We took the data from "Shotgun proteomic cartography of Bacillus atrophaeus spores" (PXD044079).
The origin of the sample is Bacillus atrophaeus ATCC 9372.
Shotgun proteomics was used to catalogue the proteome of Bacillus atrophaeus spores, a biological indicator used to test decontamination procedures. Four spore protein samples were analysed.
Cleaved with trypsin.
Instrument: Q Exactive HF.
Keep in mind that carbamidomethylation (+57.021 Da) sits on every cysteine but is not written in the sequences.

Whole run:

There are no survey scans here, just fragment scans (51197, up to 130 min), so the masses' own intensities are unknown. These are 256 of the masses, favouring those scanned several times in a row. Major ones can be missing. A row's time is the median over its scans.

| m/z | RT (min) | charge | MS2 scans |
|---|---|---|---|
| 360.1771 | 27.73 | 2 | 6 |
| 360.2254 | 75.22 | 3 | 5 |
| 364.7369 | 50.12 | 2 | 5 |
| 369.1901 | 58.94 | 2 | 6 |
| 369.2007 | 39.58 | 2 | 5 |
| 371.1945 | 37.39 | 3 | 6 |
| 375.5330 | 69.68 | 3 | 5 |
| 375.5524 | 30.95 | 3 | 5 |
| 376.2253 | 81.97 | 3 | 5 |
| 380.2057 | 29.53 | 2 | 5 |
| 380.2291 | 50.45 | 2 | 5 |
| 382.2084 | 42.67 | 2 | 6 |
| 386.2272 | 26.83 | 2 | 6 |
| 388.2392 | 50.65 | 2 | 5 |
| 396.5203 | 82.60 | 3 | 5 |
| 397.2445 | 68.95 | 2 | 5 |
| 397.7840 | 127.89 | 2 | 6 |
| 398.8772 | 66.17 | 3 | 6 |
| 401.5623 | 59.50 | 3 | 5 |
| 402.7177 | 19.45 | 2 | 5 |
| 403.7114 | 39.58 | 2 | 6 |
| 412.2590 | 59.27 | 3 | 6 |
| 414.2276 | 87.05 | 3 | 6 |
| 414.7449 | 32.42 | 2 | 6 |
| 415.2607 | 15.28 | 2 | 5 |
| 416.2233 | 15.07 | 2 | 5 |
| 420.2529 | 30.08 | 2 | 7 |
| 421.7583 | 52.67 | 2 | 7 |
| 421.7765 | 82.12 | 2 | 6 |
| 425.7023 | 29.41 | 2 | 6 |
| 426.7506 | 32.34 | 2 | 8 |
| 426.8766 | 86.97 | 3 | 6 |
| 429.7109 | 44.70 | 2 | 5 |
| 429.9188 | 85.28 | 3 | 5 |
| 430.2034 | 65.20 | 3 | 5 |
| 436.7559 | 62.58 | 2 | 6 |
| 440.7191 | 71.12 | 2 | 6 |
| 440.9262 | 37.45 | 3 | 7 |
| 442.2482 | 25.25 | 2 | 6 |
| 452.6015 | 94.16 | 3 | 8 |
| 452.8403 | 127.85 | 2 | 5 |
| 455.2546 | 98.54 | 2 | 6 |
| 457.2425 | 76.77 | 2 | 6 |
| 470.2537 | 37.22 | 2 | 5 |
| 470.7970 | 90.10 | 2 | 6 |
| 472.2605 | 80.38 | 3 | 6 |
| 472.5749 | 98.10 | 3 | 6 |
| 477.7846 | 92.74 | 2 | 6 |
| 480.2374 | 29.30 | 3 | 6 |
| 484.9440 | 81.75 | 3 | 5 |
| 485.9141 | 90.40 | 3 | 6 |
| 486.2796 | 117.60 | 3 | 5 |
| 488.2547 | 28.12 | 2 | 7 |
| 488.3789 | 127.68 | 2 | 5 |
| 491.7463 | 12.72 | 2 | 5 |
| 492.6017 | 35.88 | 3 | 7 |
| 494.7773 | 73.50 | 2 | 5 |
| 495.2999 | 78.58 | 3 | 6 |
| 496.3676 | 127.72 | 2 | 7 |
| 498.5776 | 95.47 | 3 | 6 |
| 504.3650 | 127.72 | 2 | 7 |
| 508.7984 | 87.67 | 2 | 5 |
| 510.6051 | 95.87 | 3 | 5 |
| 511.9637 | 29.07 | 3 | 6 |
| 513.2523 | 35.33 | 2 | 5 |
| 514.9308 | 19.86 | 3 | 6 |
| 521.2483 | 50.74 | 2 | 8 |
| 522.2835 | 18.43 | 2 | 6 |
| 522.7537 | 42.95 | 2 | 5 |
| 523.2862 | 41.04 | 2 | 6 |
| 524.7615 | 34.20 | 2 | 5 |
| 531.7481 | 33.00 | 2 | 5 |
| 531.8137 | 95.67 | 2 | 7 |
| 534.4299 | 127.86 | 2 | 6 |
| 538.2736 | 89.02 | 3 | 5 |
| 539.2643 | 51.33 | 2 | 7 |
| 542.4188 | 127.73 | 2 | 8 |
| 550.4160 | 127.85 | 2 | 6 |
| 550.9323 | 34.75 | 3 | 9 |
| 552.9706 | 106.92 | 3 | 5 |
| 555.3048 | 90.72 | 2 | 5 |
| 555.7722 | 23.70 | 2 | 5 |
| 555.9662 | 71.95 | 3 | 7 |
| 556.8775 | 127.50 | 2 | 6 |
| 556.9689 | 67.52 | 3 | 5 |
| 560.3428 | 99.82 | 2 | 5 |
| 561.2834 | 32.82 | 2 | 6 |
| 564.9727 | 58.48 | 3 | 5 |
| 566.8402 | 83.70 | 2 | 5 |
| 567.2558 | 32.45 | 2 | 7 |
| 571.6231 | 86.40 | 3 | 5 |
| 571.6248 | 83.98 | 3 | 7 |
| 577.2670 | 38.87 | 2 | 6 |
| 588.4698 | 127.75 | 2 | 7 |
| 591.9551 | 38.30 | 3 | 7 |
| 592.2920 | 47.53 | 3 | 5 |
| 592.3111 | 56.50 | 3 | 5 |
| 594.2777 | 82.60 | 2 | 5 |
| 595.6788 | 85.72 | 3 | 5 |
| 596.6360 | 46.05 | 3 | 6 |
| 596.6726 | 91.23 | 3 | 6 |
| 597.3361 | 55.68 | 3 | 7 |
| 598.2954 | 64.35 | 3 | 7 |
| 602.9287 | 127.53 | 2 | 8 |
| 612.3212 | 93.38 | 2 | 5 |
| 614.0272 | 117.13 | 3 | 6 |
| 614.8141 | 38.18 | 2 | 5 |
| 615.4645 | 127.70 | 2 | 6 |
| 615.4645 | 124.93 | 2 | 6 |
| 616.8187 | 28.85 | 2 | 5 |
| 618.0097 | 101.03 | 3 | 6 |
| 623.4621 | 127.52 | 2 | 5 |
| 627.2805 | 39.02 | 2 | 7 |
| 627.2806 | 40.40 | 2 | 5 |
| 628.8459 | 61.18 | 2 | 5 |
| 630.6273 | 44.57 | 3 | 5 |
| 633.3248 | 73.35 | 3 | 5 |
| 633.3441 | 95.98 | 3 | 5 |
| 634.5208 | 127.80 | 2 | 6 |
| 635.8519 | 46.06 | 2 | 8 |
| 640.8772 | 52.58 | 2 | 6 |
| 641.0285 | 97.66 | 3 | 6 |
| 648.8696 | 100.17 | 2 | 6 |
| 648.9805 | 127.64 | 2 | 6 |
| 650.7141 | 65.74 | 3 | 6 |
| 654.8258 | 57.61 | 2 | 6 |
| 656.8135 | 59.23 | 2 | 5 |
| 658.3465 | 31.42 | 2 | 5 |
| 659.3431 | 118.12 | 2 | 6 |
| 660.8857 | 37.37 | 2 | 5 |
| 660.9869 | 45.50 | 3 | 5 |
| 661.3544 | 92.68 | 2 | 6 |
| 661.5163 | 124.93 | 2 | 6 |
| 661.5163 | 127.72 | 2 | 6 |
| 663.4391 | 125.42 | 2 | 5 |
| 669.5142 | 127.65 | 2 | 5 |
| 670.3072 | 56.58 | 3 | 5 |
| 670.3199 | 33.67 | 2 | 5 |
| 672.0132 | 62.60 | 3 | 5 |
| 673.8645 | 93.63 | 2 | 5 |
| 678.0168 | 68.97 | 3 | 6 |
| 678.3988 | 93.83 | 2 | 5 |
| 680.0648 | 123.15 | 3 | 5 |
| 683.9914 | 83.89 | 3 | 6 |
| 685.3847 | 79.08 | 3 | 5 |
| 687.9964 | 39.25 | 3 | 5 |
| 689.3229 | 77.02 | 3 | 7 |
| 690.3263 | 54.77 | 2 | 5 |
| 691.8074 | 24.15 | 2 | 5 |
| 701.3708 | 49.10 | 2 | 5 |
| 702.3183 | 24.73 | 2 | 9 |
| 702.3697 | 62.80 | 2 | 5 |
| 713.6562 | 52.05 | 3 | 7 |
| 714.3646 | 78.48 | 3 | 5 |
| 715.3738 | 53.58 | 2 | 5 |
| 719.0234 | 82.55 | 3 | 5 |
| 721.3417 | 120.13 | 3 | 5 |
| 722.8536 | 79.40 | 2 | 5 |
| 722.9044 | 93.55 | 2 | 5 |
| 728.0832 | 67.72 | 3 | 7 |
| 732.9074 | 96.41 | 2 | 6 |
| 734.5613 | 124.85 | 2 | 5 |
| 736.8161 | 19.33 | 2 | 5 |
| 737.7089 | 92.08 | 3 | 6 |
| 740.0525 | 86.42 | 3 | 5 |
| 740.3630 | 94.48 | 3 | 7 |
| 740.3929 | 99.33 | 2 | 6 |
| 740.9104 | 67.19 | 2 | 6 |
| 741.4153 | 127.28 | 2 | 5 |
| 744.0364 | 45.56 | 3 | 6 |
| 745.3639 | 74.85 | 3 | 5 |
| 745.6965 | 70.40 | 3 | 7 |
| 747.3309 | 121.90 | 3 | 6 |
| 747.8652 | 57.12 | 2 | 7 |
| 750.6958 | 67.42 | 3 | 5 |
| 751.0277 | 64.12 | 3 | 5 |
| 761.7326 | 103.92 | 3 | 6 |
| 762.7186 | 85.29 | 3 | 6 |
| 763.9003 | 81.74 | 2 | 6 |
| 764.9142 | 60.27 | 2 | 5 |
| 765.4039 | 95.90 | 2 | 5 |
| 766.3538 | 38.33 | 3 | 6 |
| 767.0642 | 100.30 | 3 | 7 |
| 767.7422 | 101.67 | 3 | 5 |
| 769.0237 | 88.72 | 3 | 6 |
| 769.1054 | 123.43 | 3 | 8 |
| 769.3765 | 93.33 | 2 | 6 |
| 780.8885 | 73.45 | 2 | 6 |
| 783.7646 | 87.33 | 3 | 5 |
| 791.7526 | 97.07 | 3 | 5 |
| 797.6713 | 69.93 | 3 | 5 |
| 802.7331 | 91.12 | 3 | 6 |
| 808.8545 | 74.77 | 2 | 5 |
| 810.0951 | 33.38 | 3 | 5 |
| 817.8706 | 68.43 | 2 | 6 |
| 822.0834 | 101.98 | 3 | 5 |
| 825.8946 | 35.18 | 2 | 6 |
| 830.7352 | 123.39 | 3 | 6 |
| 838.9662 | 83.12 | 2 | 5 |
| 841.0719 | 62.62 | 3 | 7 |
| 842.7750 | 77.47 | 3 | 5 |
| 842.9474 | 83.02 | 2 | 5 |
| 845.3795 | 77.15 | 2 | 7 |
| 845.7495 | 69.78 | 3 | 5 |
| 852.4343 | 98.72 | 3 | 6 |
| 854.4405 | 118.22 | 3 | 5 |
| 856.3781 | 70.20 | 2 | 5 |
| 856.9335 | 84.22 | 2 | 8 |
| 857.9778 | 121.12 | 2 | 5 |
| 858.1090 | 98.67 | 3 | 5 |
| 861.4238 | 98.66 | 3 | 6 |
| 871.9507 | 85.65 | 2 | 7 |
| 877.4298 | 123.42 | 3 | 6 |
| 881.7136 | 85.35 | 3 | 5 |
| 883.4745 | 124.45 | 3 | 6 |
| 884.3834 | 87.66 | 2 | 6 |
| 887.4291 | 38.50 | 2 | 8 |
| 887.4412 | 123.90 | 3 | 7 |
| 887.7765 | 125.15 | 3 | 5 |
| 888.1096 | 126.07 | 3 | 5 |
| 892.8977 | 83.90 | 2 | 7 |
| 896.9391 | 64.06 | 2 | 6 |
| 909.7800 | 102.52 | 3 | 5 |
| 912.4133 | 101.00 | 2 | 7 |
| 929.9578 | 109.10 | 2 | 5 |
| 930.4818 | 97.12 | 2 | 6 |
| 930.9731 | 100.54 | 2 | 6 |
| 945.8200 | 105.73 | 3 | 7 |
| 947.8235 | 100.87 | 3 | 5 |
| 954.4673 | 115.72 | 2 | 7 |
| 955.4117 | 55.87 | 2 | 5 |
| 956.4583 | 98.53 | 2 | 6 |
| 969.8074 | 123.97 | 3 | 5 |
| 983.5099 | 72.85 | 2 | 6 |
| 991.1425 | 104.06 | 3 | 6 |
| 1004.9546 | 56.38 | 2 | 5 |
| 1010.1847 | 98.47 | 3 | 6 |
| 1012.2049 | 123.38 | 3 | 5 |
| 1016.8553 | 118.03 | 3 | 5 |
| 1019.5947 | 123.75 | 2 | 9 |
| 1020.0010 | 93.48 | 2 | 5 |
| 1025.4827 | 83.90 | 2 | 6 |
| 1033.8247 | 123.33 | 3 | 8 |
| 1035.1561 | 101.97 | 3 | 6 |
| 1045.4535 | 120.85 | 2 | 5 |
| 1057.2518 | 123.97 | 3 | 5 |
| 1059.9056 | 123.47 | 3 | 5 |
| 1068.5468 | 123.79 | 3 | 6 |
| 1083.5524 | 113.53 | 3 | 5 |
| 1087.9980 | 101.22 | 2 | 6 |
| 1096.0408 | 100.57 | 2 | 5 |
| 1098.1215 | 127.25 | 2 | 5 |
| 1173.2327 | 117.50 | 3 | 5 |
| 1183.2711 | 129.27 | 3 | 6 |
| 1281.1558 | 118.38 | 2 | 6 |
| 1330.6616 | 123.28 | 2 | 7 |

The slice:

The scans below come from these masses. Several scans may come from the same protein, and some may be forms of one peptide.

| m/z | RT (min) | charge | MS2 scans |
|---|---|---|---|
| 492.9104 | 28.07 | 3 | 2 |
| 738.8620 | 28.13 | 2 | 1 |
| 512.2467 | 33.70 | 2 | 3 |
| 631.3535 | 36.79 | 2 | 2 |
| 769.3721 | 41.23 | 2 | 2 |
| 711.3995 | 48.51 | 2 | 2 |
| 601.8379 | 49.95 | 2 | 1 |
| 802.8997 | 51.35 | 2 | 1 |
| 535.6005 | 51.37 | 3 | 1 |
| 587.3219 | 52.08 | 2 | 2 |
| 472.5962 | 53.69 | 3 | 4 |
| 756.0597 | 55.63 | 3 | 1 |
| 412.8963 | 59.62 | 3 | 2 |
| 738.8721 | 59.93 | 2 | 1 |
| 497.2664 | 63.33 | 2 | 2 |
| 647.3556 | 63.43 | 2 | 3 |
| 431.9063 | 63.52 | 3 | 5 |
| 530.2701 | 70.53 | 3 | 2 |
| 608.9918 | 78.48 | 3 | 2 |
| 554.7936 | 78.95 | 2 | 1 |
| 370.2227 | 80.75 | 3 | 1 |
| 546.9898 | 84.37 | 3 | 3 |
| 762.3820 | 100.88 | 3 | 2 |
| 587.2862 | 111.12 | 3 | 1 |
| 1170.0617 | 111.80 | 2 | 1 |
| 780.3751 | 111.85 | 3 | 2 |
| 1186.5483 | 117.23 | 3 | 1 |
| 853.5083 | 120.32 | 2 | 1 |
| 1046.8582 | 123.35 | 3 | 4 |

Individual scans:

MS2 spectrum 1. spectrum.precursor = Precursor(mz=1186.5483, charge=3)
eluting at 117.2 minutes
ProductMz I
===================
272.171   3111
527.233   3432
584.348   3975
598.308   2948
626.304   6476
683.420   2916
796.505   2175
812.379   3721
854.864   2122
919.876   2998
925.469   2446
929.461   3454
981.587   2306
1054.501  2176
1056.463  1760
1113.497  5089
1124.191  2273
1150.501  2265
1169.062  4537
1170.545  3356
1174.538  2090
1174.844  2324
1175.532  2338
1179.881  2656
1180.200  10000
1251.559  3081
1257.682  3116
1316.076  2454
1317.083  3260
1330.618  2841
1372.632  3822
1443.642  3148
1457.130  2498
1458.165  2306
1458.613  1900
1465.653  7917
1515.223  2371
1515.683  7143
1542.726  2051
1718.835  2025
ID: none found

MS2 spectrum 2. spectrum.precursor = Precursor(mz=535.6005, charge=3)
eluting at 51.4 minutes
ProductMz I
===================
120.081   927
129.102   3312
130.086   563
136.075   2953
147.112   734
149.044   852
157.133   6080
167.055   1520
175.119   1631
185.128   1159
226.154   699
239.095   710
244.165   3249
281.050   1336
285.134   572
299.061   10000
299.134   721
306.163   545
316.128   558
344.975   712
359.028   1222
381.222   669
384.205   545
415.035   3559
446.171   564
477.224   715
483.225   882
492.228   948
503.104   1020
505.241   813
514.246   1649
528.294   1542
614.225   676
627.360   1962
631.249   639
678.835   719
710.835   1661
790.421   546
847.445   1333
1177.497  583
ID: AIPSNM[Oxidation]QGYVFHPK (99%)
Protein: AppA (BATR1942_03325, A0ABM5LVI0)
Assigned peaks: 120.08 [immonium F] | 129.10 [y1-H2O] | 130.09 [y1-NH3] | 136.08 [immonium Y] | 147.11 [y1] | 157.13 [a2] | 185.13 [b2] | 226.15 [y2-H2O] | 244.17 [y2] | 299.13 [int(PSN)] | 381.22 [y3] | 384.21 [int(VFH)] | 446.17 [int(PSNM[Oxidation])] | 528.29 [y4] | 627.36 [y5] | 631.25 [int(PSNM[Oxidation]QG)] | 678.84 [y12-CH4SO^2] | 710.84 [y12^2] | 790.42 [y6] | 847.45 [y7]

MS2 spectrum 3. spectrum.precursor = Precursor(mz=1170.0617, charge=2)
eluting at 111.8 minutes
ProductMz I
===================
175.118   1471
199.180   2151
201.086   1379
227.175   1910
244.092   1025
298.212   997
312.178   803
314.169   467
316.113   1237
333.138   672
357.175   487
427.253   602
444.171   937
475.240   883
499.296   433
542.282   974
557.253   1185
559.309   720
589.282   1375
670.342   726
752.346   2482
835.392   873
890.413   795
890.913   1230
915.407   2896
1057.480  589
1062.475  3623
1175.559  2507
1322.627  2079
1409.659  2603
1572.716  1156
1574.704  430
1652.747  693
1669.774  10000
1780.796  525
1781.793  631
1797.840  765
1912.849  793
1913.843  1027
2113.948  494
ID: LIAEDQPYSFLFYYNYHR (99%)
Protein: AppA (BATR1942_03325, A0ABM5LVI0)
Assigned peaks: 175.12 [y1] | 199.18 [a2] | 201.09 [int(AE)] | 227.18 [b2] | 244.09 [int(DQ)] | 298.21 [b3] | 312.18 [y2] | 314.17 [int(IAE)] | 316.11 [int(AED)] | 427.25 [b4] | 444.17 [int(AEDQ)] | 475.24 [y3] | 542.28 [b5] | 589.28 [y4] | 670.34 [b6] | 752.35 [y5] | 835.39 [y12^2] | 890.41 [y13-H2O^2] | 890.91 [y13-NH3^2] | 915.41 [y6] | 1062.48 [y7] | 1175.56 [y8] | 1322.63 [y9] | 1409.66 [y10] | 1572.72 [y11] | 1652.75 [y12-NH3] | 1669.77 [y12] | 1780.80 [y13-NH3] | 1781.79 [y13-NH3+i] | 1797.84 [y13] | 1912.85 [y14] | 1913.84 [y14+i]

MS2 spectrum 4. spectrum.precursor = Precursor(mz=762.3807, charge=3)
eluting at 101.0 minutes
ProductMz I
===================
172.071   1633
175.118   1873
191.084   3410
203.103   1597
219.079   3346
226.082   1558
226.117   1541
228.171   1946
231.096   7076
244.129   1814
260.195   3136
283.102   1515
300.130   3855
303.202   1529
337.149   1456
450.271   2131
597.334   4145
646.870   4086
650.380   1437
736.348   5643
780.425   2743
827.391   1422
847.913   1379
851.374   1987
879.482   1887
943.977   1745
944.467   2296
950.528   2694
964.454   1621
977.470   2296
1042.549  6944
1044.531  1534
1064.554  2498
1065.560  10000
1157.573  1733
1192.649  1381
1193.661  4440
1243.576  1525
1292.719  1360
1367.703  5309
ID: GNQVEFDKPIDPEQEIADLK (90%)
Protein: Phage protein (BATR1942_03660, A0ABN3ZBW3)
Assigned peaks: 172.07 [b2] | 260.20 [y2] | 283.10 [b3-NH3] | 300.13 [b3] | 943.98 [y16^2] | 1042.55 [y9] | 1157.57 [y10] | 1243.58 [b11] | 1367.70 [y12]

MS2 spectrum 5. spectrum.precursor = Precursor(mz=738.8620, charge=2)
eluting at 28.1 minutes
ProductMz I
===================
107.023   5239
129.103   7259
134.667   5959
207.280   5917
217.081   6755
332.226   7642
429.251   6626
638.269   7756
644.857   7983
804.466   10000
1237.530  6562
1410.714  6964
ID: DTDGDGILDKDGKK (60%); else another sequence or form (40%)
Protein: AppA (BATR1942_03325, A0ABM5LVI0), if the peptide is right
Assigned peaks: 129.10 [y1-H2O] | 217.08 [b2] | 332.23 [y3] | 429.25 [y4-H2O]

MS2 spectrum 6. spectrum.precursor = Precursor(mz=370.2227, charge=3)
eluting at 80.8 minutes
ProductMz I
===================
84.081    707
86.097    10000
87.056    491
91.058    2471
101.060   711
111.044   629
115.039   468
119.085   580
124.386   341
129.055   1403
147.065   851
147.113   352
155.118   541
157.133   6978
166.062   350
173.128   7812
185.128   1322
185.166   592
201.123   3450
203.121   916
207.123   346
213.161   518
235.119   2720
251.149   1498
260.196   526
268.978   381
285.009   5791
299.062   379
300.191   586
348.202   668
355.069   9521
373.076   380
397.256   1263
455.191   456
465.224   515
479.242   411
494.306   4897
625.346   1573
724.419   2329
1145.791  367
ID: ALSLVMPHLK (99%)
Protein: Glyceraldehyde-3-phosphate dehydrogenase (BATR1942_12295, A0ABM5M091)
Assigned peaks: 84.08 [immonium K-NH3] | 86.10 [immonium L/I] | 147.11 [y1] | 157.13 [a2] | 185.13 [b2] | 260.20 [y2] | 300.19 [int(SLV)] | 348.20 [int(PHL)] | 397.26 [y3] | 465.22 [int(VMPH)] | 479.24 [int(MPHL)] | 494.31 [y4] | 625.35 [y5] | 724.42 [y6]

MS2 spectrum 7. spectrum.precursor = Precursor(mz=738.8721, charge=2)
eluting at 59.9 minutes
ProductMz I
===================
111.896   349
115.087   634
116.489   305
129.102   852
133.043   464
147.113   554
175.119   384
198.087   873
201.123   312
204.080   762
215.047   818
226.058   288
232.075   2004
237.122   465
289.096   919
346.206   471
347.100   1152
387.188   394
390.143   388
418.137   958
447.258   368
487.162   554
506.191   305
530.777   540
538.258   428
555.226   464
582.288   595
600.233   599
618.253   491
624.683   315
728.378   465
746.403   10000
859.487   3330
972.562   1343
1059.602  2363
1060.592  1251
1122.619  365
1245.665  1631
ID: ACGESIIPTTTGAAK (99%)
Protein: Glyceraldehyde-3-phosphate dehydrogenase (BATR1942_12295, A0ABM5M091)
Assigned peaks: 129.10 [y1-H2O] | 133.04 [immonium C(cam)] | 147.11 [y1] | 201.12 [y2-NH3] | 204.08 [a2] | 232.08 [b2] | 289.10 [b3] | 346.21 [y4] | 347.10 [int(CGE)] | 387.19 [int(GESI)] | 390.14 [a4] | 418.14 [b4] | 447.26 [y5] | 487.16 [b5-H2O] | 618.25 [b6] | 746.40 [y8] | 859.49 [y9] | 972.56 [y10] | 1059.60 [y11] | 1245.67 [y13]

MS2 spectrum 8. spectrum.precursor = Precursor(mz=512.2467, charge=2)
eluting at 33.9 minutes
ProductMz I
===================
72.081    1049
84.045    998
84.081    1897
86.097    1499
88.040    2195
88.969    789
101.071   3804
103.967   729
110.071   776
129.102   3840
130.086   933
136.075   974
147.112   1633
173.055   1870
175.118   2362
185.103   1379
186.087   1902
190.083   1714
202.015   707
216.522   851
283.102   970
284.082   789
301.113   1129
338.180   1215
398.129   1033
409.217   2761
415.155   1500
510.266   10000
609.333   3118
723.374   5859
ID: DGQNVTAYR (99%)
Protein: Phage protein (BATR1942_03660, A0ABN3ZBW3)
Assigned peaks: 72.08 [immonium V] | 84.05 [immonium Q-NH3] | 88.04 [a1] | 101.07 [immonium Q] | 136.08 [immonium Y] | 173.06 [b2] | 175.12 [y1] | 186.09 [int(GQ)] | 283.10 [b3-H2O] | 284.08 [b3-NH3] | 301.11 [b3] | 338.18 [y2] | 398.13 [b4-NH3] | 409.22 [y3] | 415.16 [b4] | 510.27 [y4] | 609.33 [y5] | 723.37 [y6]

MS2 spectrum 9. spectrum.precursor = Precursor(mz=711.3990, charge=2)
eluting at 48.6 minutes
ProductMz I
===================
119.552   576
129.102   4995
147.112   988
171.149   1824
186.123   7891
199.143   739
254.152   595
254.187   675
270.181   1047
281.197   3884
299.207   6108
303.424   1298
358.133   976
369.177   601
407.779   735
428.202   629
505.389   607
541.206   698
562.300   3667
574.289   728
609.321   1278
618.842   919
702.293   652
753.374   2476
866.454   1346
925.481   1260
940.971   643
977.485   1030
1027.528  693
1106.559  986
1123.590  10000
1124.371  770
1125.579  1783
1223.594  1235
ID: GKIPTFNFNQKK (90%)
Protein: AppA (BATR1942_03325, A0ABM5LVI0)
Assigned peaks: 129.10 [y1-H2O] | 147.11 [y1] | 186.12 [b2] | 281.20 [b3-H2O] | 299.21 [b3] | 562.30 [y9^2] | 574.29 [b10^2] | 618.84 [y10^2] | 925.48 [y7] | 1106.56 [y9-NH3] | 1123.59 [y9]

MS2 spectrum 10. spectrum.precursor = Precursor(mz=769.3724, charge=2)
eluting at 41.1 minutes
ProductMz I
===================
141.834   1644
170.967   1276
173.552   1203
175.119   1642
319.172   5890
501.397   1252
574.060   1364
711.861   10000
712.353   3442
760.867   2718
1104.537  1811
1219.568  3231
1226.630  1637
ID: DGQNVTAYRVDGSR (90%)
Protein: Phage protein (BATR1942_03660, A0ABN3ZBW3)
Assigned peaks: 175.12 [y1] | 319.17 [y3] | 711.86 [y13^2] | 760.87 [prec-NH3^2] | 1104.54 [b10] | 1219.57 [b11]

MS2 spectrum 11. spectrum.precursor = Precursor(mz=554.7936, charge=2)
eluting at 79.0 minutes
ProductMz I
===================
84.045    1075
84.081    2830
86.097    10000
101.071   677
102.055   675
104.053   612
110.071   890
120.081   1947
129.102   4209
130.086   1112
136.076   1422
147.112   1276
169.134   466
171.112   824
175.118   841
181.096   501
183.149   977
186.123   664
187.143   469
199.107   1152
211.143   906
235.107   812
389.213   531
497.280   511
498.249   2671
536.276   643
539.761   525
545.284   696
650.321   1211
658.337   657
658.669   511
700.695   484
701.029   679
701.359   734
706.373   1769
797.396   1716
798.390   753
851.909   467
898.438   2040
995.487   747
ID: IPTFNFNQK (99%)
Protein: AppA (BATR1942_03325, A0ABM5LVI0)
Assigned peaks: 84.05 [immonium Q-NH3] | 84.08 [immonium K-NH3] | 86.10 [immonium L/I] | 101.07 [immonium Q] | 120.08 [immonium F] | 129.10 [y1-H2O] | 130.09 [y1-NH3] | 147.11 [y1] | 171.11 [int(PT-CO)] | 181.10 [int(PT-H2O)] | 183.15 [a2] | 199.11 [int(PT)] | 211.14 [b2] | 389.21 [y3] | 498.25 [y8^2] | 536.28 [y4] | 650.32 [y5] | 797.40 [y6] | 898.44 [y7] | 995.49 [y8]

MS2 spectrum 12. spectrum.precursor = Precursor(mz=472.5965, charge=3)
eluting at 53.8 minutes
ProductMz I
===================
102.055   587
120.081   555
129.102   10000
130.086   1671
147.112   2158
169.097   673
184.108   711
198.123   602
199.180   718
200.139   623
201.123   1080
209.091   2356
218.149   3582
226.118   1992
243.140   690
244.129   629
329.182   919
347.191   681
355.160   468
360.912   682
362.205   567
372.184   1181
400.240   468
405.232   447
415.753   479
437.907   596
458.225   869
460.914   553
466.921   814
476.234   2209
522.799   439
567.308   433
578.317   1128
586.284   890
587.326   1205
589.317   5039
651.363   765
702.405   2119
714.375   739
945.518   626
ID: NKEVDKLLEEAK (99%)
Protein: AppA (BATR1942_03325, A0ABM5LVI0)
Assigned peaks: 102.06 [immonium E] | 129.10 [y1-H2O] | 130.09 [y1-NH3] | 147.11 [y1] | 200.14 [y2-H2O] | 201.12 [y2-NH3] | 218.15 [y2] | 226.12 [b2-NH3] | 244.13 [int(DK)] | 329.18 [y3-H2O] | 347.19 [y3] | 355.16 [b3-NH3] | 372.18 [b3] | 405.23 [b7-H2O^2] | 415.75 [y7^2] | 458.23 [y4-H2O] | 466.92 [prec-NH3^3] | 476.23 [y4] | 522.80 [y9^2] | 578.32 [y10-H2O^2] | 586.28 [b5] | 587.33 [y10^2] | 589.32 [y5] | 651.36 [y11^2] | 702.41 [y6] | 714.38 [b6] | 945.52 [y8]

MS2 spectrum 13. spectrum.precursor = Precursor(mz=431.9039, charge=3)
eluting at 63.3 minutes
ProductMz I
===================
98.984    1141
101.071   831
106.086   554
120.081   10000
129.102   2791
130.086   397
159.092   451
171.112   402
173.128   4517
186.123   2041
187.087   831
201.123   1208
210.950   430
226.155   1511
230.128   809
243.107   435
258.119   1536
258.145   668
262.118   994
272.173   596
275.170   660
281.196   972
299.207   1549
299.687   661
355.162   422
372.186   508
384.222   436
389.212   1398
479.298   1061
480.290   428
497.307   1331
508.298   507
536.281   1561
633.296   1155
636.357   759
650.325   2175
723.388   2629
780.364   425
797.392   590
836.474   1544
Against scan 9, the neutral mass is about 128.09 Da lighter. Recurring here: scan 9's b2 and b3. Moved by the same mass: scan 9's y7 to 797.39 (y6 here).
ID: GKIPTFNFNQK (99%)
Protein: AppA (BATR1942_03325, A0ABM5LVI0)
Assigned peaks: 101.07 [immonium Q] | 120.08 [immonium F] | 129.10 [y1-H2O] | 130.09 [y1-NH3] | 186.12 [b2] | 243.11 [int(NQ)] | 258.15 [y2-NH3] | 262.12 [int(FN)] | 275.17 [y2] | 281.20 [b3-H2O] | 299.21 [b3] | 372.19 [y3-NH3] | 389.21 [y3] | 479.30 [b5-H2O] | 497.31 [b5] | 536.28 [y4] | 633.30 [y5-NH3] | 650.33 [y5] | 780.36 [y6-NH3] | 797.39 [y6]

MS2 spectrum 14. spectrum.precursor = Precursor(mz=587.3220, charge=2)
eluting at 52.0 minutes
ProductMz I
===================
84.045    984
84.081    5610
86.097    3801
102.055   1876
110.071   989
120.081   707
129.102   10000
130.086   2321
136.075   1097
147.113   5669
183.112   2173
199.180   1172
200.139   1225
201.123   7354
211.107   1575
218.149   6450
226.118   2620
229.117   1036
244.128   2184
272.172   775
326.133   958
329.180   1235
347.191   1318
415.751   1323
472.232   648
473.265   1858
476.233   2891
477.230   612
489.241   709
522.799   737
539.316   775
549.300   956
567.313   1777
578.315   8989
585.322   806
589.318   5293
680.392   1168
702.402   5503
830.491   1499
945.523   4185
Relative to scan 12, the neutral mass is about 242.14 Da lighter. Shared peaks include that scan's y2, y3, y4, y5, y6, y7^2, y8 and y9^2.
ID: EVDKLLEEAK (99%)
Protein: AppA (BATR1942_03325, A0ABM5LVI0)
Assigned peaks: 84.05 [immonium E-H2O] | 84.08 [immonium K-NH3] | 86.10 [immonium L/I] | 102.06 [a1] | 129.10 [y1-H2O] | 130.09 [y1-NH3] | 147.11 [y1] | 200.14 [y2-H2O] | 201.12 [a2] | 211.11 [b2-H2O] | 218.15 [y2] | 229.12 [b2] | 244.13 [int(DK)] | 326.13 [b3-H2O] | 329.18 [y3-H2O] | 347.19 [y3] | 415.75 [y7^2] | 473.27 [y8^2] | 476.23 [y4] | 522.80 [y9^2] | 567.31 [b5-H2O] | 578.32 [prec-H2O^2] | 585.32 [b5] | 589.32 [y5] | 680.39 [b6-H2O] | 702.40 [y6] | 830.49 [y7] | 945.52 [y8]

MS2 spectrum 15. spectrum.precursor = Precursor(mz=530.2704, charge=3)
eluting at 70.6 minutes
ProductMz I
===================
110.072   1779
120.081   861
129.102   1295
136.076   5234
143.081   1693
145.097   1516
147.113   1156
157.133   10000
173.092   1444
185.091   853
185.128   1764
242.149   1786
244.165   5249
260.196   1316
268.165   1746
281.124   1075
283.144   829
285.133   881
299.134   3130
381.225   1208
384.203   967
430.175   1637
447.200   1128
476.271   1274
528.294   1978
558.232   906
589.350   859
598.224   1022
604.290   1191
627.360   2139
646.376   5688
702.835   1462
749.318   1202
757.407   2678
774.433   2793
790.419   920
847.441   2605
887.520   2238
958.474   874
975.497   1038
Compared with scan 2, this peptide measures about 15.99 Da lighter. Recurring here: scan 2's b2, y1, y2, y3, y4, y5, y6 and y7. Moved by the same mass, divided by the ion's charge: that scan's y12^2 to 702.84.
ID: AIPSNMQGYVFHPK (99%)
Protein: AppA (BATR1942_03325, A0ABM5LVI0)
Assigned peaks: 110.07 [immonium H] | 120.08 [immonium F] | 129.10 [y1-H2O] | 136.08 [immonium Y] | 147.11 [y1] | 157.13 [a2] | 185.09 [int(PS)] | 185.13 [b2] | 244.17 [y2] | 281.12 [int(PSN-H2O)] | 285.13 [int(FH)] | 299.13 [int(PSN)] | 381.23 [y3] | 384.20 [int(VFH)] | 430.18 [int(PSNM)] | 528.29 [y4] | 558.23 [int(PSNMQ)] | 627.36 [y5] | 702.84 [y12^2] | 790.42 [y6] | 847.44 [y7] | 958.47 [y8-NH3] | 975.50 [y8]
Probable second peptide in the scan: ATLQGLSELK, 2+, precursor 530.31. Ions: 173.09 [b2] | 260.20 [y2] | 476.27 [y4] | 589.35 [y5] | 646.38 [y6] | 774.43 [y7] | 887.52 [y8]

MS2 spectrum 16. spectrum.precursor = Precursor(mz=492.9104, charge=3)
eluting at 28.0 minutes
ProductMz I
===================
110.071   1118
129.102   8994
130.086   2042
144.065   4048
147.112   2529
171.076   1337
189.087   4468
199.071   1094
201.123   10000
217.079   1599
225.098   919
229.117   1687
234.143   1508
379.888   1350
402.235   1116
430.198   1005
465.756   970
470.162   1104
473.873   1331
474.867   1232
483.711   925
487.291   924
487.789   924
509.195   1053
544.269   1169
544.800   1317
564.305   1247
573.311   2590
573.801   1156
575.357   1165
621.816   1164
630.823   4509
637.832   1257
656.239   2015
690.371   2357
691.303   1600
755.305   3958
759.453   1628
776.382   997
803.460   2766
ID: DTDGDGILDKDGKK (99%)
Protein: AppA (BATR1942_03325, A0ABM5LVI0)
Assigned peaks: 129.10 [y1-H2O] | 130.09 [y1-NH3] | 147.11 [y1] | 189.09 [a2] | 199.07 [b2-H2O] | 217.08 [b2] | 402.24 [y7^2] | 487.29 [y9^2] | 487.79 [y9^2+i] | 544.80 [y10^2] | 564.31 [y11-H2O^2] | 573.31 [y11^2] | 575.36 [y5] | 621.82 [y12-H2O^2] | 630.82 [y12^2] | 690.37 [y6] | 803.46 [y7]

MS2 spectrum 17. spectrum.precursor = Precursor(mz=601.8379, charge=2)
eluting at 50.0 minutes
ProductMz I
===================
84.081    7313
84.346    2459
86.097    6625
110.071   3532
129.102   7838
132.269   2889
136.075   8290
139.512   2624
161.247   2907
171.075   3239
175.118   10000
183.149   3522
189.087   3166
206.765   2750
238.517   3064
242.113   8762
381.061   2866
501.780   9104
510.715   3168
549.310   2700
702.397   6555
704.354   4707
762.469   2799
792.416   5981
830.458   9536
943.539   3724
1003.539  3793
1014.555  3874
ID: STAIQNWVKR (99%)
Protein: DUF1836 domain-containing protein (BATR1942_04480, A0ABM5LVF4)
Assigned peaks: 84.08 [immonium K-NH3] | 86.10 [immonium L/I] | 171.08 [b2-H2O] | 175.12 [y1] | 189.09 [b2] | 242.11 [b3-H2O] | 549.31 [y9-H2O^2] | 702.40 [y5] | 830.46 [y6] | 943.54 [y7]

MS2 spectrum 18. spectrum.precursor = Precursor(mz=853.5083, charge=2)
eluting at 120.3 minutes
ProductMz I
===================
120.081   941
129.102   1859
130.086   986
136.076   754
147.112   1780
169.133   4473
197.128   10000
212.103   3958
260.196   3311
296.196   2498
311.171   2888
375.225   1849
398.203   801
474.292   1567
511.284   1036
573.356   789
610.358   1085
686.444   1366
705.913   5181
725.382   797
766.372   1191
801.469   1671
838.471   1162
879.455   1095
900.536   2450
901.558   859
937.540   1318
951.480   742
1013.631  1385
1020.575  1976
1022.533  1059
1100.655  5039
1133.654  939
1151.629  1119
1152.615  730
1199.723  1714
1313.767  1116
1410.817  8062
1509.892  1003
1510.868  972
ID: VPVPNVSLVDLVVDLK (99%)
Protein: Glyceraldehyde-3-phosphate dehydrogenase (BATR1942_12295, A0ABM5M091)
Assigned peaks: 129.10 [y1-H2O] | 130.09 [y1-NH3] | 147.11 [y1] | 169.13 [a2] | 197.13 [b2] | 212.10 [int(PN)] | 260.20 [y2] | 296.20 [b3] | 311.17 [int(VPN)] | 375.23 [y3] | 398.20 [int(PNVS)] | 474.29 [y4] | 511.28 [int(PNVSL)] | 573.36 [y5] | 610.36 [int(PNVSLV)] | 686.44 [y6] | 705.91 [y13^2] | 801.47 [y7] | 900.54 [y8] | 1013.63 [y9] | 1020.58 [b10] | 1100.66 [y10] | 1133.65 [b11] | 1199.72 [y11] | 1313.77 [y12] | 1410.82 [y13] | 1509.89 [y14]

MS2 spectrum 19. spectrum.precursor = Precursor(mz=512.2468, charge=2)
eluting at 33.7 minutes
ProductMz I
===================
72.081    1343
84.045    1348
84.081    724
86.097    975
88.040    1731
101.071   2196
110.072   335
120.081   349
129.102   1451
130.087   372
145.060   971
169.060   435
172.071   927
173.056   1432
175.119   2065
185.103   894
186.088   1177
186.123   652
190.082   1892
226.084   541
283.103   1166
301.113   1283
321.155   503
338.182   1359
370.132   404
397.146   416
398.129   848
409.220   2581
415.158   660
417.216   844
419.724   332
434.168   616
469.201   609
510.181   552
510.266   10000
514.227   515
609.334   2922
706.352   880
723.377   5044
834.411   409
The same precursor as scan 8 and at about the same time. The peaks in common include that scan's b3, b4, y1, y2, y3, y4, y5 and y6.
ID: DGQNVTAYR (99%)
Protein: Phage protein (BATR1942_03660, A0ABN3ZBW3)
Assigned peaks: 72.08 [immonium V] | 84.05 [immonium Q-NH3] | 88.04 [a1] | 101.07 [immonium Q] | 145.06 [a2] | 173.06 [b2] | 175.12 [y1] | 186.09 [int(GQ)] | 283.10 [b3-H2O] | 301.11 [b3] | 321.16 [y2-NH3] | 338.18 [y2] | 397.15 [b4-H2O] | 398.13 [b4-NH3] | 409.22 [y3] | 415.16 [b4] | 417.22 [y7-H2O^2] | 510.27 [y4] | 514.23 [b5] | 609.33 [y5] | 706.35 [y6-NH3] | 723.38 [y6] | 834.41 [y7-NH3]

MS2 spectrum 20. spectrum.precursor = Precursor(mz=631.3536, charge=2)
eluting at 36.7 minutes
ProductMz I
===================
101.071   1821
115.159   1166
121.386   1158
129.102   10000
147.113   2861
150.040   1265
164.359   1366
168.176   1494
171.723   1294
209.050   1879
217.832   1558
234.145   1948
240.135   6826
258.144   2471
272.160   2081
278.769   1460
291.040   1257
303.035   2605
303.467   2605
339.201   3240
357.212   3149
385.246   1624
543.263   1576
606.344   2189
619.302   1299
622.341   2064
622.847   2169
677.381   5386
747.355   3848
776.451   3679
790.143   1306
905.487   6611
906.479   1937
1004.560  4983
ID: EKVEVASATLSK (99%)
Protein: Phage protein (BATR1942_03660, A0ABN3ZBW3)
Assigned peaks: 129.10 [y1-H2O] | 147.11 [y1] | 234.15 [y2] | 240.14 [b2-H2O] | 258.14 [b2] | 357.21 [b3] | 606.34 [y6] | 622.34 [prec-H2O^2] | 622.85 [prec-H2O^2+i] | 677.38 [y7] | 776.45 [y8] | 905.49 [y9] | 1004.56 [y10]

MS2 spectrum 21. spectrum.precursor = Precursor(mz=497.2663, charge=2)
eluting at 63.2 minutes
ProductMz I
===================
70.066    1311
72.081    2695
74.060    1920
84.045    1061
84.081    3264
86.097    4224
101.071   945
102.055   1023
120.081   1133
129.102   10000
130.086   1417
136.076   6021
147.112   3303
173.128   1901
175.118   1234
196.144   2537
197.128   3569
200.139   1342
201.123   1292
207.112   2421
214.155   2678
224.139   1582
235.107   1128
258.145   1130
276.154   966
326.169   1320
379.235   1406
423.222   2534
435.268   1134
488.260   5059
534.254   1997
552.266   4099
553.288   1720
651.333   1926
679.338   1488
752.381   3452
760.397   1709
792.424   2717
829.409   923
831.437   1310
ID: QLTVEFEK (99%)
Protein: Phage protein (BATR1942_03660, A0ABN3ZBW3)
Assigned peaks: 72.08 [immonium V] | 74.06 [immonium T] | 84.05 [immonium E-H2O] | 84.08 [immonium K-NH3] | 86.10 [immonium L/I] | 101.07 [a1] | 102.06 [immonium E] | 120.08 [immonium F] | 129.10 [y1-H2O] | 130.09 [y1-NH3] | 147.11 [y1] | 173.13 [int(TV-CO)] | 201.12 [int(TV)] | 214.16 [a2] | 224.14 [b2-H2O] | 258.15 [y2-H2O] | 276.15 [y2] | 326.17 [y5^2] | 423.22 [y3] | 488.26 [prec-H2O^2] | 534.25 [y4-H2O] | 552.27 [y4] | 651.33 [y5] | 752.38 [y6] | 829.41 [b7-H2O]

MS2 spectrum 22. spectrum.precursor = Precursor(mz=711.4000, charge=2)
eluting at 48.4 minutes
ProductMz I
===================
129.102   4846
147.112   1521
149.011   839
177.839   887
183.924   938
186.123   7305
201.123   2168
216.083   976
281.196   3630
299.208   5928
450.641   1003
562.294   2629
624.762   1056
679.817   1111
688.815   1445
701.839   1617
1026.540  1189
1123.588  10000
Same precursor as scan 9 and at about the same time. Shared peaks include that scan's b2, b3, y1, y9 and y9^2.
ID: GKIPTFNFNQKK (90%)
Protein: AppA (BATR1942_03325, A0ABM5LVI0)
Assigned peaks: 129.10 [y1-H2O] | 147.11 [y1] | 186.12 [b2] | 281.20 [b3-H2O] | 299.21 [b3] | 562.29 [y9^2] | 1026.54 [y8] | 1123.59 [y9]

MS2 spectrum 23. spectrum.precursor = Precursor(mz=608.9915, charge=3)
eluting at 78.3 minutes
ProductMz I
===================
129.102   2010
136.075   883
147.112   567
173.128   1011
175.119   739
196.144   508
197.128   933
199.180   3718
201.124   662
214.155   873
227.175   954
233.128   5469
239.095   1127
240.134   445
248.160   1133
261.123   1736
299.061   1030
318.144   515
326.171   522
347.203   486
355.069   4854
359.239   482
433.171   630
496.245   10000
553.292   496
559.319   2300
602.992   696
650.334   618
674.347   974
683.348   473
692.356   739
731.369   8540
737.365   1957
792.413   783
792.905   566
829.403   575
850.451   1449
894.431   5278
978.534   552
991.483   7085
ID: QLTVEFEKLSATTETK (99%)
Protein: Phage protein (BATR1942_03660, A0ABN3ZBW3)
Assigned peaks: 129.10 [y1-H2O] | 147.11 [y1] | 214.16 [a2] | 248.16 [y2] | 326.17 [b3-NH3] | 553.29 [b5-H2O] | 602.99 [prec-H2O^3] | 650.33 [y6] | 683.35 [y12-H2O^2] | 692.36 [y12^2] | 737.37 [y7] | 792.41 [y14^2] | 829.40 [b7-H2O] | 850.45 [y8]

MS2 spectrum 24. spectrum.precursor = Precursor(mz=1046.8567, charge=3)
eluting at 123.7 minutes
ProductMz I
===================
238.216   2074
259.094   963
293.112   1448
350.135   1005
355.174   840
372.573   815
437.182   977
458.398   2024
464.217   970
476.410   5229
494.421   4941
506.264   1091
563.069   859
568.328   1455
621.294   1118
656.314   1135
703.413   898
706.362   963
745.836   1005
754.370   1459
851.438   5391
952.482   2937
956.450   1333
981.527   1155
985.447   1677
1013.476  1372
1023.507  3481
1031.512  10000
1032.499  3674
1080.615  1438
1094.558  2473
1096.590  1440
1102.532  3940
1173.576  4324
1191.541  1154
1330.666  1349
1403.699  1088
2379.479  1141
ID: unknown

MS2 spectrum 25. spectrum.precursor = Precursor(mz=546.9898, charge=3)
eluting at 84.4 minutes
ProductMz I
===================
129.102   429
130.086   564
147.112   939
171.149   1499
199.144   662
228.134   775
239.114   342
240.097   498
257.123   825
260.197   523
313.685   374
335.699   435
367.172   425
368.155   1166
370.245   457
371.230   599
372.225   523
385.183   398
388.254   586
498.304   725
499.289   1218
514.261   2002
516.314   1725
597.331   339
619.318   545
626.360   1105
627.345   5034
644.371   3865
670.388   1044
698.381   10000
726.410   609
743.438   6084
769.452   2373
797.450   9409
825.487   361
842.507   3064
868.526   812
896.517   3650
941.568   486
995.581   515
ID: IREDLAVVVQQQLK (99%)
Protein: AppA (BATR1942_03325, A0ABM5LVI0)
Assigned peaks: 129.10 [y1-H2O] | 130.09 [y1-NH3] | 147.11 [y1] | 171.15 [int(VV-CO)] | 199.14 [int(VV)] | 228.13 [int(VQ)] | 257.12 [int(QQ)] | 260.20 [y2] | 370.25 [y3-H2O] | 371.23 [y3-NH3] | 372.23 [y6^2] | 385.18 [int(QQQ)] | 388.25 [y3] | 498.30 [y4-H2O] | 499.29 [y4-NH3] | 514.26 [b4] | 516.31 [y4] | 626.36 [b11^2] | 627.35 [b5] | 644.37 [y5] | 670.39 [a6] | 698.38 [b6] | 726.41 [y6-NH3] | 743.44 [y6] | 769.45 [a7] | 797.45 [b7] | 825.49 [y7-NH3] | 842.51 [y7] | 868.53 [a8] | 896.52 [b8] | 941.57 [y8] | 995.58 [b9]

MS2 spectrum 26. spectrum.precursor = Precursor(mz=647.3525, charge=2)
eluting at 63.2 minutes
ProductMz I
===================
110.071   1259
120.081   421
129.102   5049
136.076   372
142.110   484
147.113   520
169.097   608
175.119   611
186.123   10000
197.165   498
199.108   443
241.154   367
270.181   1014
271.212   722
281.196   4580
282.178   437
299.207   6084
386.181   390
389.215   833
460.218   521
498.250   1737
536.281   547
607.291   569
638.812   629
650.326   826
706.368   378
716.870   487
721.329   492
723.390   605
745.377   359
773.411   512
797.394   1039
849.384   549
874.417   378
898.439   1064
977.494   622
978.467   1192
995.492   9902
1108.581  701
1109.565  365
Same neutral mass as scan 13, in a different charge state and at about the same time. Shared peaks include that scan's b2, b3, y3, y4, y5 and y6.
ID: GKIPTFNFNQK (99%)
Protein: AppA (BATR1942_03325, A0ABM5LVI0)
Assigned peaks: 120.08 [immonium F] | 129.10 [y1-H2O] | 147.11 [y1] | 169.10 [b2-NH3] | 186.12 [b2] | 199.11 [int(PT)] | 271.21 [a3] | 281.20 [b3-H2O] | 282.18 [b3-NH3] | 299.21 [b3] | 389.22 [y3] | 460.22 [int(PTFN)] | 498.25 [y8^2] | 536.28 [y4] | 607.29 [int(PTFNF)] | 650.33 [y5] | 721.33 [int(PTFNFN)] | 797.39 [y6] | 898.44 [y7] | 978.47 [y8-NH3] | 995.49 [y8] | 1108.58 [y9]

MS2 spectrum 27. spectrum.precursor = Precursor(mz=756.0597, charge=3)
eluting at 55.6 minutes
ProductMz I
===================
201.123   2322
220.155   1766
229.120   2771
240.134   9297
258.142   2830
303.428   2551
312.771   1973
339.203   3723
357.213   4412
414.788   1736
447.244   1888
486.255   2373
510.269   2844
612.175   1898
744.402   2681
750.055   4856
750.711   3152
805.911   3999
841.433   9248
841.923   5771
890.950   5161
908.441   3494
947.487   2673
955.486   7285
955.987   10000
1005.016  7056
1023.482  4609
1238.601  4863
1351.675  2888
Compared with scan 20, this peptide measures about 1004.46 Da heavier. Shared peaks include scan 20's b2 and b3. Moved by the same mass: scan 20's y2 to 1238.60 (y11 here).
ID: EKVEVASATLSKDGQNVTAYR (99%)
Protein: Phage protein (BATR1942_03660, A0ABN3ZBW3)
Assigned peaks: 201.12 [int(LS)] | 229.12 [int(VE)] | 240.13 [b2-H2O] | 258.14 [b2] | 339.20 [b3-H2O] | 357.21 [b3] | 486.26 [b4] | 510.27 [y4] | 750.06 [prec-H2O^3] | 805.91 [y15^2] | 841.43 [y16^2] | 890.95 [y17^2] | 908.44 [y8] | 955.49 [y18^2] | 955.99 [b19-H2O^2] | 1005.02 [y19^2] | 1023.48 [y9] | 1238.60 [y11] | 1351.68 [y12]

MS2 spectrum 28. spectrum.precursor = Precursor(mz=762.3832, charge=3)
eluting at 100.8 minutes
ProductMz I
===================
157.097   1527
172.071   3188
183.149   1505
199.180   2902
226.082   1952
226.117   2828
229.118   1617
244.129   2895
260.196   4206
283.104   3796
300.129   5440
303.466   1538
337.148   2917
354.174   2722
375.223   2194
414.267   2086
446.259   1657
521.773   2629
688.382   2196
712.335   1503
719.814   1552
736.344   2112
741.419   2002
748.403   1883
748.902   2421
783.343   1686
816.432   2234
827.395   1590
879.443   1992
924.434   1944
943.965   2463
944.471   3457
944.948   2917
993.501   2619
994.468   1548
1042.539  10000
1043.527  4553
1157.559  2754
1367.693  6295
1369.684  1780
Same precursor as scan 4 and at about the same time. The peaks in common include that scan's b2, b3, y2, y9, y10, y12 and y16^2.
ID: GNQVEFDKPIDPEQEIADLK (99%)
Protein: Phage protein (BATR1942_03660, A0ABN3ZBW3)
Assigned peaks: 172.07 [b2] | 229.12 [int(VE)] | 244.13 [int(DK)] | 260.20 [y2] | 283.10 [b3-NH3] | 300.13 [b3] | 375.22 [y3] | 446.26 [y4] | 521.77 [y9^2] | 688.38 [y6] | 748.40 [y13^2] | 748.90 [y13^2+i] | 816.43 [y7] | 879.44 [y15^2] | 943.97 [y16^2] | 944.47 [y16^2+i] | 993.50 [y17^2] | 1042.54 [y9] | 1157.56 [y10] | 1367.69 [y12]

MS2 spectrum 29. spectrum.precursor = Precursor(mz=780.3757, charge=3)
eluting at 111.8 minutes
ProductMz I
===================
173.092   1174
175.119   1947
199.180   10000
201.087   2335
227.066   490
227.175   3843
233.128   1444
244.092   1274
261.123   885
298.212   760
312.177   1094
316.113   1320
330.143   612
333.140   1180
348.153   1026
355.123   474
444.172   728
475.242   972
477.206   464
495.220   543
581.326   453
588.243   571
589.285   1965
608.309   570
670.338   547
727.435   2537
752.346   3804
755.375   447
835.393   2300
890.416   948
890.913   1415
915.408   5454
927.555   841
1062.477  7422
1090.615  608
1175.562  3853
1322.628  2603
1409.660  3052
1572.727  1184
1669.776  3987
Same neutral mass as scan 3, at another charge and at about the same time. The peaks in common include scan 3's y6, y7, y8, y9, y10, y11, y12 and y12^2.
ID: LIAEDQPYSFLFYYNYHR (99%)
Protein: AppA (BATR1942_03325, A0ABM5LVI0)
Assigned peaks: 173.09 [int(AE-CO)] | 175.12 [y1] | 199.18 [a2] | 201.09 [int(AE)] | 227.18 [b2] | 233.13 [int(PY-CO)] | 244.09 [int(DQ)] | 261.12 [int(PY)] | 298.21 [b3] | 312.18 [y2] | 316.11 [int(AED)] | 330.14 [int(PYS-H2O)] | 348.15 [int(PYS)] | 444.17 [int(AEDQ)] | 475.24 [y3] | 495.22 [int(PYSF)] | 588.24 [int(FYYN)] | 589.29 [y4] | 608.31 [int(PYSFL)] | 670.34 [b6] | 752.35 [y5] | 755.38 [int(PYSFLF)] | 835.39 [y12^2] | 890.42 [y13-H2O^2] | 890.91 [y13-NH3^2] | 915.41 [y6] | 1062.48 [y7] | 1175.56 [y8] | 1322.63 [y9] | 1409.66 [y10] | 1572.73 [y11] | 1669.78 [y12]

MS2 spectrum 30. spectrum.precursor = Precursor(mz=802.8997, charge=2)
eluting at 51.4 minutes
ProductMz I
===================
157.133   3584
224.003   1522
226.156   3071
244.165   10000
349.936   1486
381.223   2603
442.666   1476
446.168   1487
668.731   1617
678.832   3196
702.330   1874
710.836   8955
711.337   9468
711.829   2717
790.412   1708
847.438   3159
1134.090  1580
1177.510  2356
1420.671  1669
Same neutral mass as scan 2, at another charge and at about the same time. Recurring here: scan 2's y2, y3, y6, y7 and y12^2.
ID: AIPSNM[Oxidation]QGYVFHPK (90%)
Protein: AppA (BATR1942_03325, A0ABM5LVI0)
Assigned peaks: 157.13 [a2] | 226.16 [y2-H2O] | 244.17 [y2] | 381.22 [y3] | 446.17 [int(PSNM[Oxidation])] | 678.83 [y12-CH4SO^2] | 702.33 [y12-NH3^2] | 710.84 [y12^2] | 711.34 [y12^2+i] | 790.41 [y6] | 847.44 [y7] | 1420.67 [y12]

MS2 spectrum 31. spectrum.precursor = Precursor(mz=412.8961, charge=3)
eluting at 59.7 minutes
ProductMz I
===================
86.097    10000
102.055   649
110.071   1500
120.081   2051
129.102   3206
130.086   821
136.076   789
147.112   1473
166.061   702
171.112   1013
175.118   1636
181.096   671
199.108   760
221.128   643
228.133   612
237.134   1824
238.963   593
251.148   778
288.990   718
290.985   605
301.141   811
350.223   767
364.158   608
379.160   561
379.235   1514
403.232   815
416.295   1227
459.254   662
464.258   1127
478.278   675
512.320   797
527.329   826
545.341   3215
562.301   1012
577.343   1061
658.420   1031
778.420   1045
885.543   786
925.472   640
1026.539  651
Compared with scan 11, this peptide measures about 128.09 Da heavier. Recurring here: that scan's y1. Shifted by that mass, divided by the ion's charge: scan 11's y5 to 778.42 (y6 here), y6 to 925.47 (y7 here), y7 to 1026.54 (y8 here), y8^2 to 562.30 (y9^2 here).
ID: IPTFNFNQKK (99%)
Protein: AppA (BATR1942_03325, A0ABM5LVI0)
Assigned peaks: 86.10 [immonium L/I] | 120.08 [immonium F] | 129.10 [y1-H2O] | 130.09 [y1-NH3] | 147.11 [y1] | 459.25 [b4] | 562.30 [y9^2] | 778.42 [y6] | 925.47 [y7] | 1026.54 [y8]
Probable second peptide in the scan: VHINILEIKR, 3+, precursor 412.26. Ions: 175.12 [y1] | 237.13 [b2] | 416.30 [y3] | 464.26 [b4] | 545.34 [y4] | 577.34 [b5] | 658.42 [y5]

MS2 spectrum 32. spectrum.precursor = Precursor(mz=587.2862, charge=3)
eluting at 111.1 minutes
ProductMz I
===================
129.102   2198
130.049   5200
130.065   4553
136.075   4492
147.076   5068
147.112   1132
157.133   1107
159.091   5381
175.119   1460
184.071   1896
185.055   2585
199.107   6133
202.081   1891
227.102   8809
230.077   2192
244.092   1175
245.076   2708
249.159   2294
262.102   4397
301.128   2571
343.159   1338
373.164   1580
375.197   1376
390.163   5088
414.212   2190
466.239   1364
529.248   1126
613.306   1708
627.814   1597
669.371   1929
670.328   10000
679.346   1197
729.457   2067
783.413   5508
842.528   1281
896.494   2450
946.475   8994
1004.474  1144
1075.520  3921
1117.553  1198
ID: NDLYHIEKWWLDQ (99%)
Protein: AppA (BATR1942_03325, A0ABM5LVI0)
Assigned peaks: 130.05 [y1-NH3] | 136.08 [immonium Y] | 147.08 [y1] | 159.09 [immonium W] | 202.08 [a2] | 230.08 [b2] | 244.09 [y2-H2O] | 245.08 [y2-NH3] | 262.10 [y2] | 343.16 [b3] | 414.21 [int(LYH)] | 627.81 [y9^2] | 1004.47 [y7] | 1117.55 [y8]

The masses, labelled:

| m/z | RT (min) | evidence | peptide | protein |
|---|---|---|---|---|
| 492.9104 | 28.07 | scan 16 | DTDGDGILDKDGKK | AppA (A0ABM5LVI0) |
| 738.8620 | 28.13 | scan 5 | DTDGDGILDKDGKK (uncertain) | AppA (A0ABM5LVI0), if the peptide is right |
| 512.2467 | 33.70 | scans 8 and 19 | DGQNVTAYR | Phage protein (A0ABN3ZBW3) |
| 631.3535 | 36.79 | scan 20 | EKVEVASATLSK | Phage protein (A0ABN3ZBW3) |
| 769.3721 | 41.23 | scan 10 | DGQNVTAYRVDGSR | Phage protein (A0ABN3ZBW3) |
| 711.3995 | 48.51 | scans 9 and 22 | GKIPTFNFNQKK | AppA (A0ABM5LVI0) |
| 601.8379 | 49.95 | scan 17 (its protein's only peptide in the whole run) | STAIQNWVKR | DUF1836 domain-containing protein (A0ABM5LVF4) (rests on one peptide) |
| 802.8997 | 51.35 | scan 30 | AIPSNM[Oxidation]QGYVFHPK | AppA (A0ABM5LVI0) |
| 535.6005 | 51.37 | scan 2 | AIPSNM[Oxidation]QGYVFHPK | AppA (A0ABM5LVI0) |
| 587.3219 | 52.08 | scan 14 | EVDKLLEEAK | AppA (A0ABM5LVI0) |
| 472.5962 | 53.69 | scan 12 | NKEVDKLLEEAK | AppA (A0ABM5LVI0) |
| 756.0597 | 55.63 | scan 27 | EKVEVASATLSKDGQNVTAYR | Phage protein (A0ABN3ZBW3) |
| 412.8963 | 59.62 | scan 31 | IPTFNFNQKK | AppA (A0ABM5LVI0) |
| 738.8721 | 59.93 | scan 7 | ACGESIIPTTTGAAK | Glyceraldehyde-3-phosphate dehydrogenase (A0ABM5M091) |
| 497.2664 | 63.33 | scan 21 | QLTVEFEK | Phage protein (A0ABN3ZBW3) |
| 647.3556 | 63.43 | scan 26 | GKIPTFNFNQK | AppA (A0ABM5LVI0) |
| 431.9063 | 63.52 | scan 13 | GKIPTFNFNQK | AppA (A0ABM5LVI0) |
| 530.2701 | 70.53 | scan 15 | AIPSNMQGYVFHPK | AppA (A0ABM5LVI0) |
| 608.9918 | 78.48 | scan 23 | QLTVEFEKLSATTETK | Phage protein (A0ABN3ZBW3) |
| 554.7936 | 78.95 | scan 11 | IPTFNFNQK | AppA (A0ABM5LVI0) |
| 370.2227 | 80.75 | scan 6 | ALSLVMPHLK | Glyceraldehyde-3-phosphate dehydrogenase (A0ABM5M091) |
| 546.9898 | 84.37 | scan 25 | IREDLAVVVQQQLK | AppA (A0ABM5LVI0) |
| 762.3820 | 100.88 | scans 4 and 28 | GNQVEFDKPIDPEQEIADLK | Phage protein (A0ABN3ZBW3) |
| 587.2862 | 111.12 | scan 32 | NDLYHIEKWWLDQ | AppA (A0ABM5LVI0) |
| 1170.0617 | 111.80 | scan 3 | LIAEDQPYSFLFYYNYHR | AppA (A0ABM5LVI0) |
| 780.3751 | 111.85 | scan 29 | LIAEDQPYSFLFYYNYHR | AppA (A0ABM5LVI0) |
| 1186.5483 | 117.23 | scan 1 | unlabelled | - |
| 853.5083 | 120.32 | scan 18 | VPVPNVSLVDLVVDLK | Glyceraldehyde-3-phosphate dehydrogenase (A0ABM5M091) |
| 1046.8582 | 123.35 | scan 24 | unlabelled | - |

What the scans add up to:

- Scans 2, 3, 9, 11, 12, 13, 14, 15, 16, 22, 25, 26, 29, 30, 31 and 32: 11 peptides of AppA (BATR1942_03325, A0ABM5LVI0). These scans cover residues 344-355, 367-380, 393-406, 468-479 and 497-541 of its 541 residues. Scan 5 may belong here too.
- Scans 4, 8, 10, 19, 20, 21, 23, 27 and 28: 7 peptides of Phage protein (BATR1942_03660, A0ABN3ZBW3). These scans cover residues 4-29, 48-67 and 72-87 of its 90 residues.
- Scans 6, 7 and 18: 3 peptides of Glyceraldehyde-3-phosphate dehydrogenase (BATR1942_12295, A0ABM5M091). These scans cover residues 200-224 and 234-249 of its 340 residues.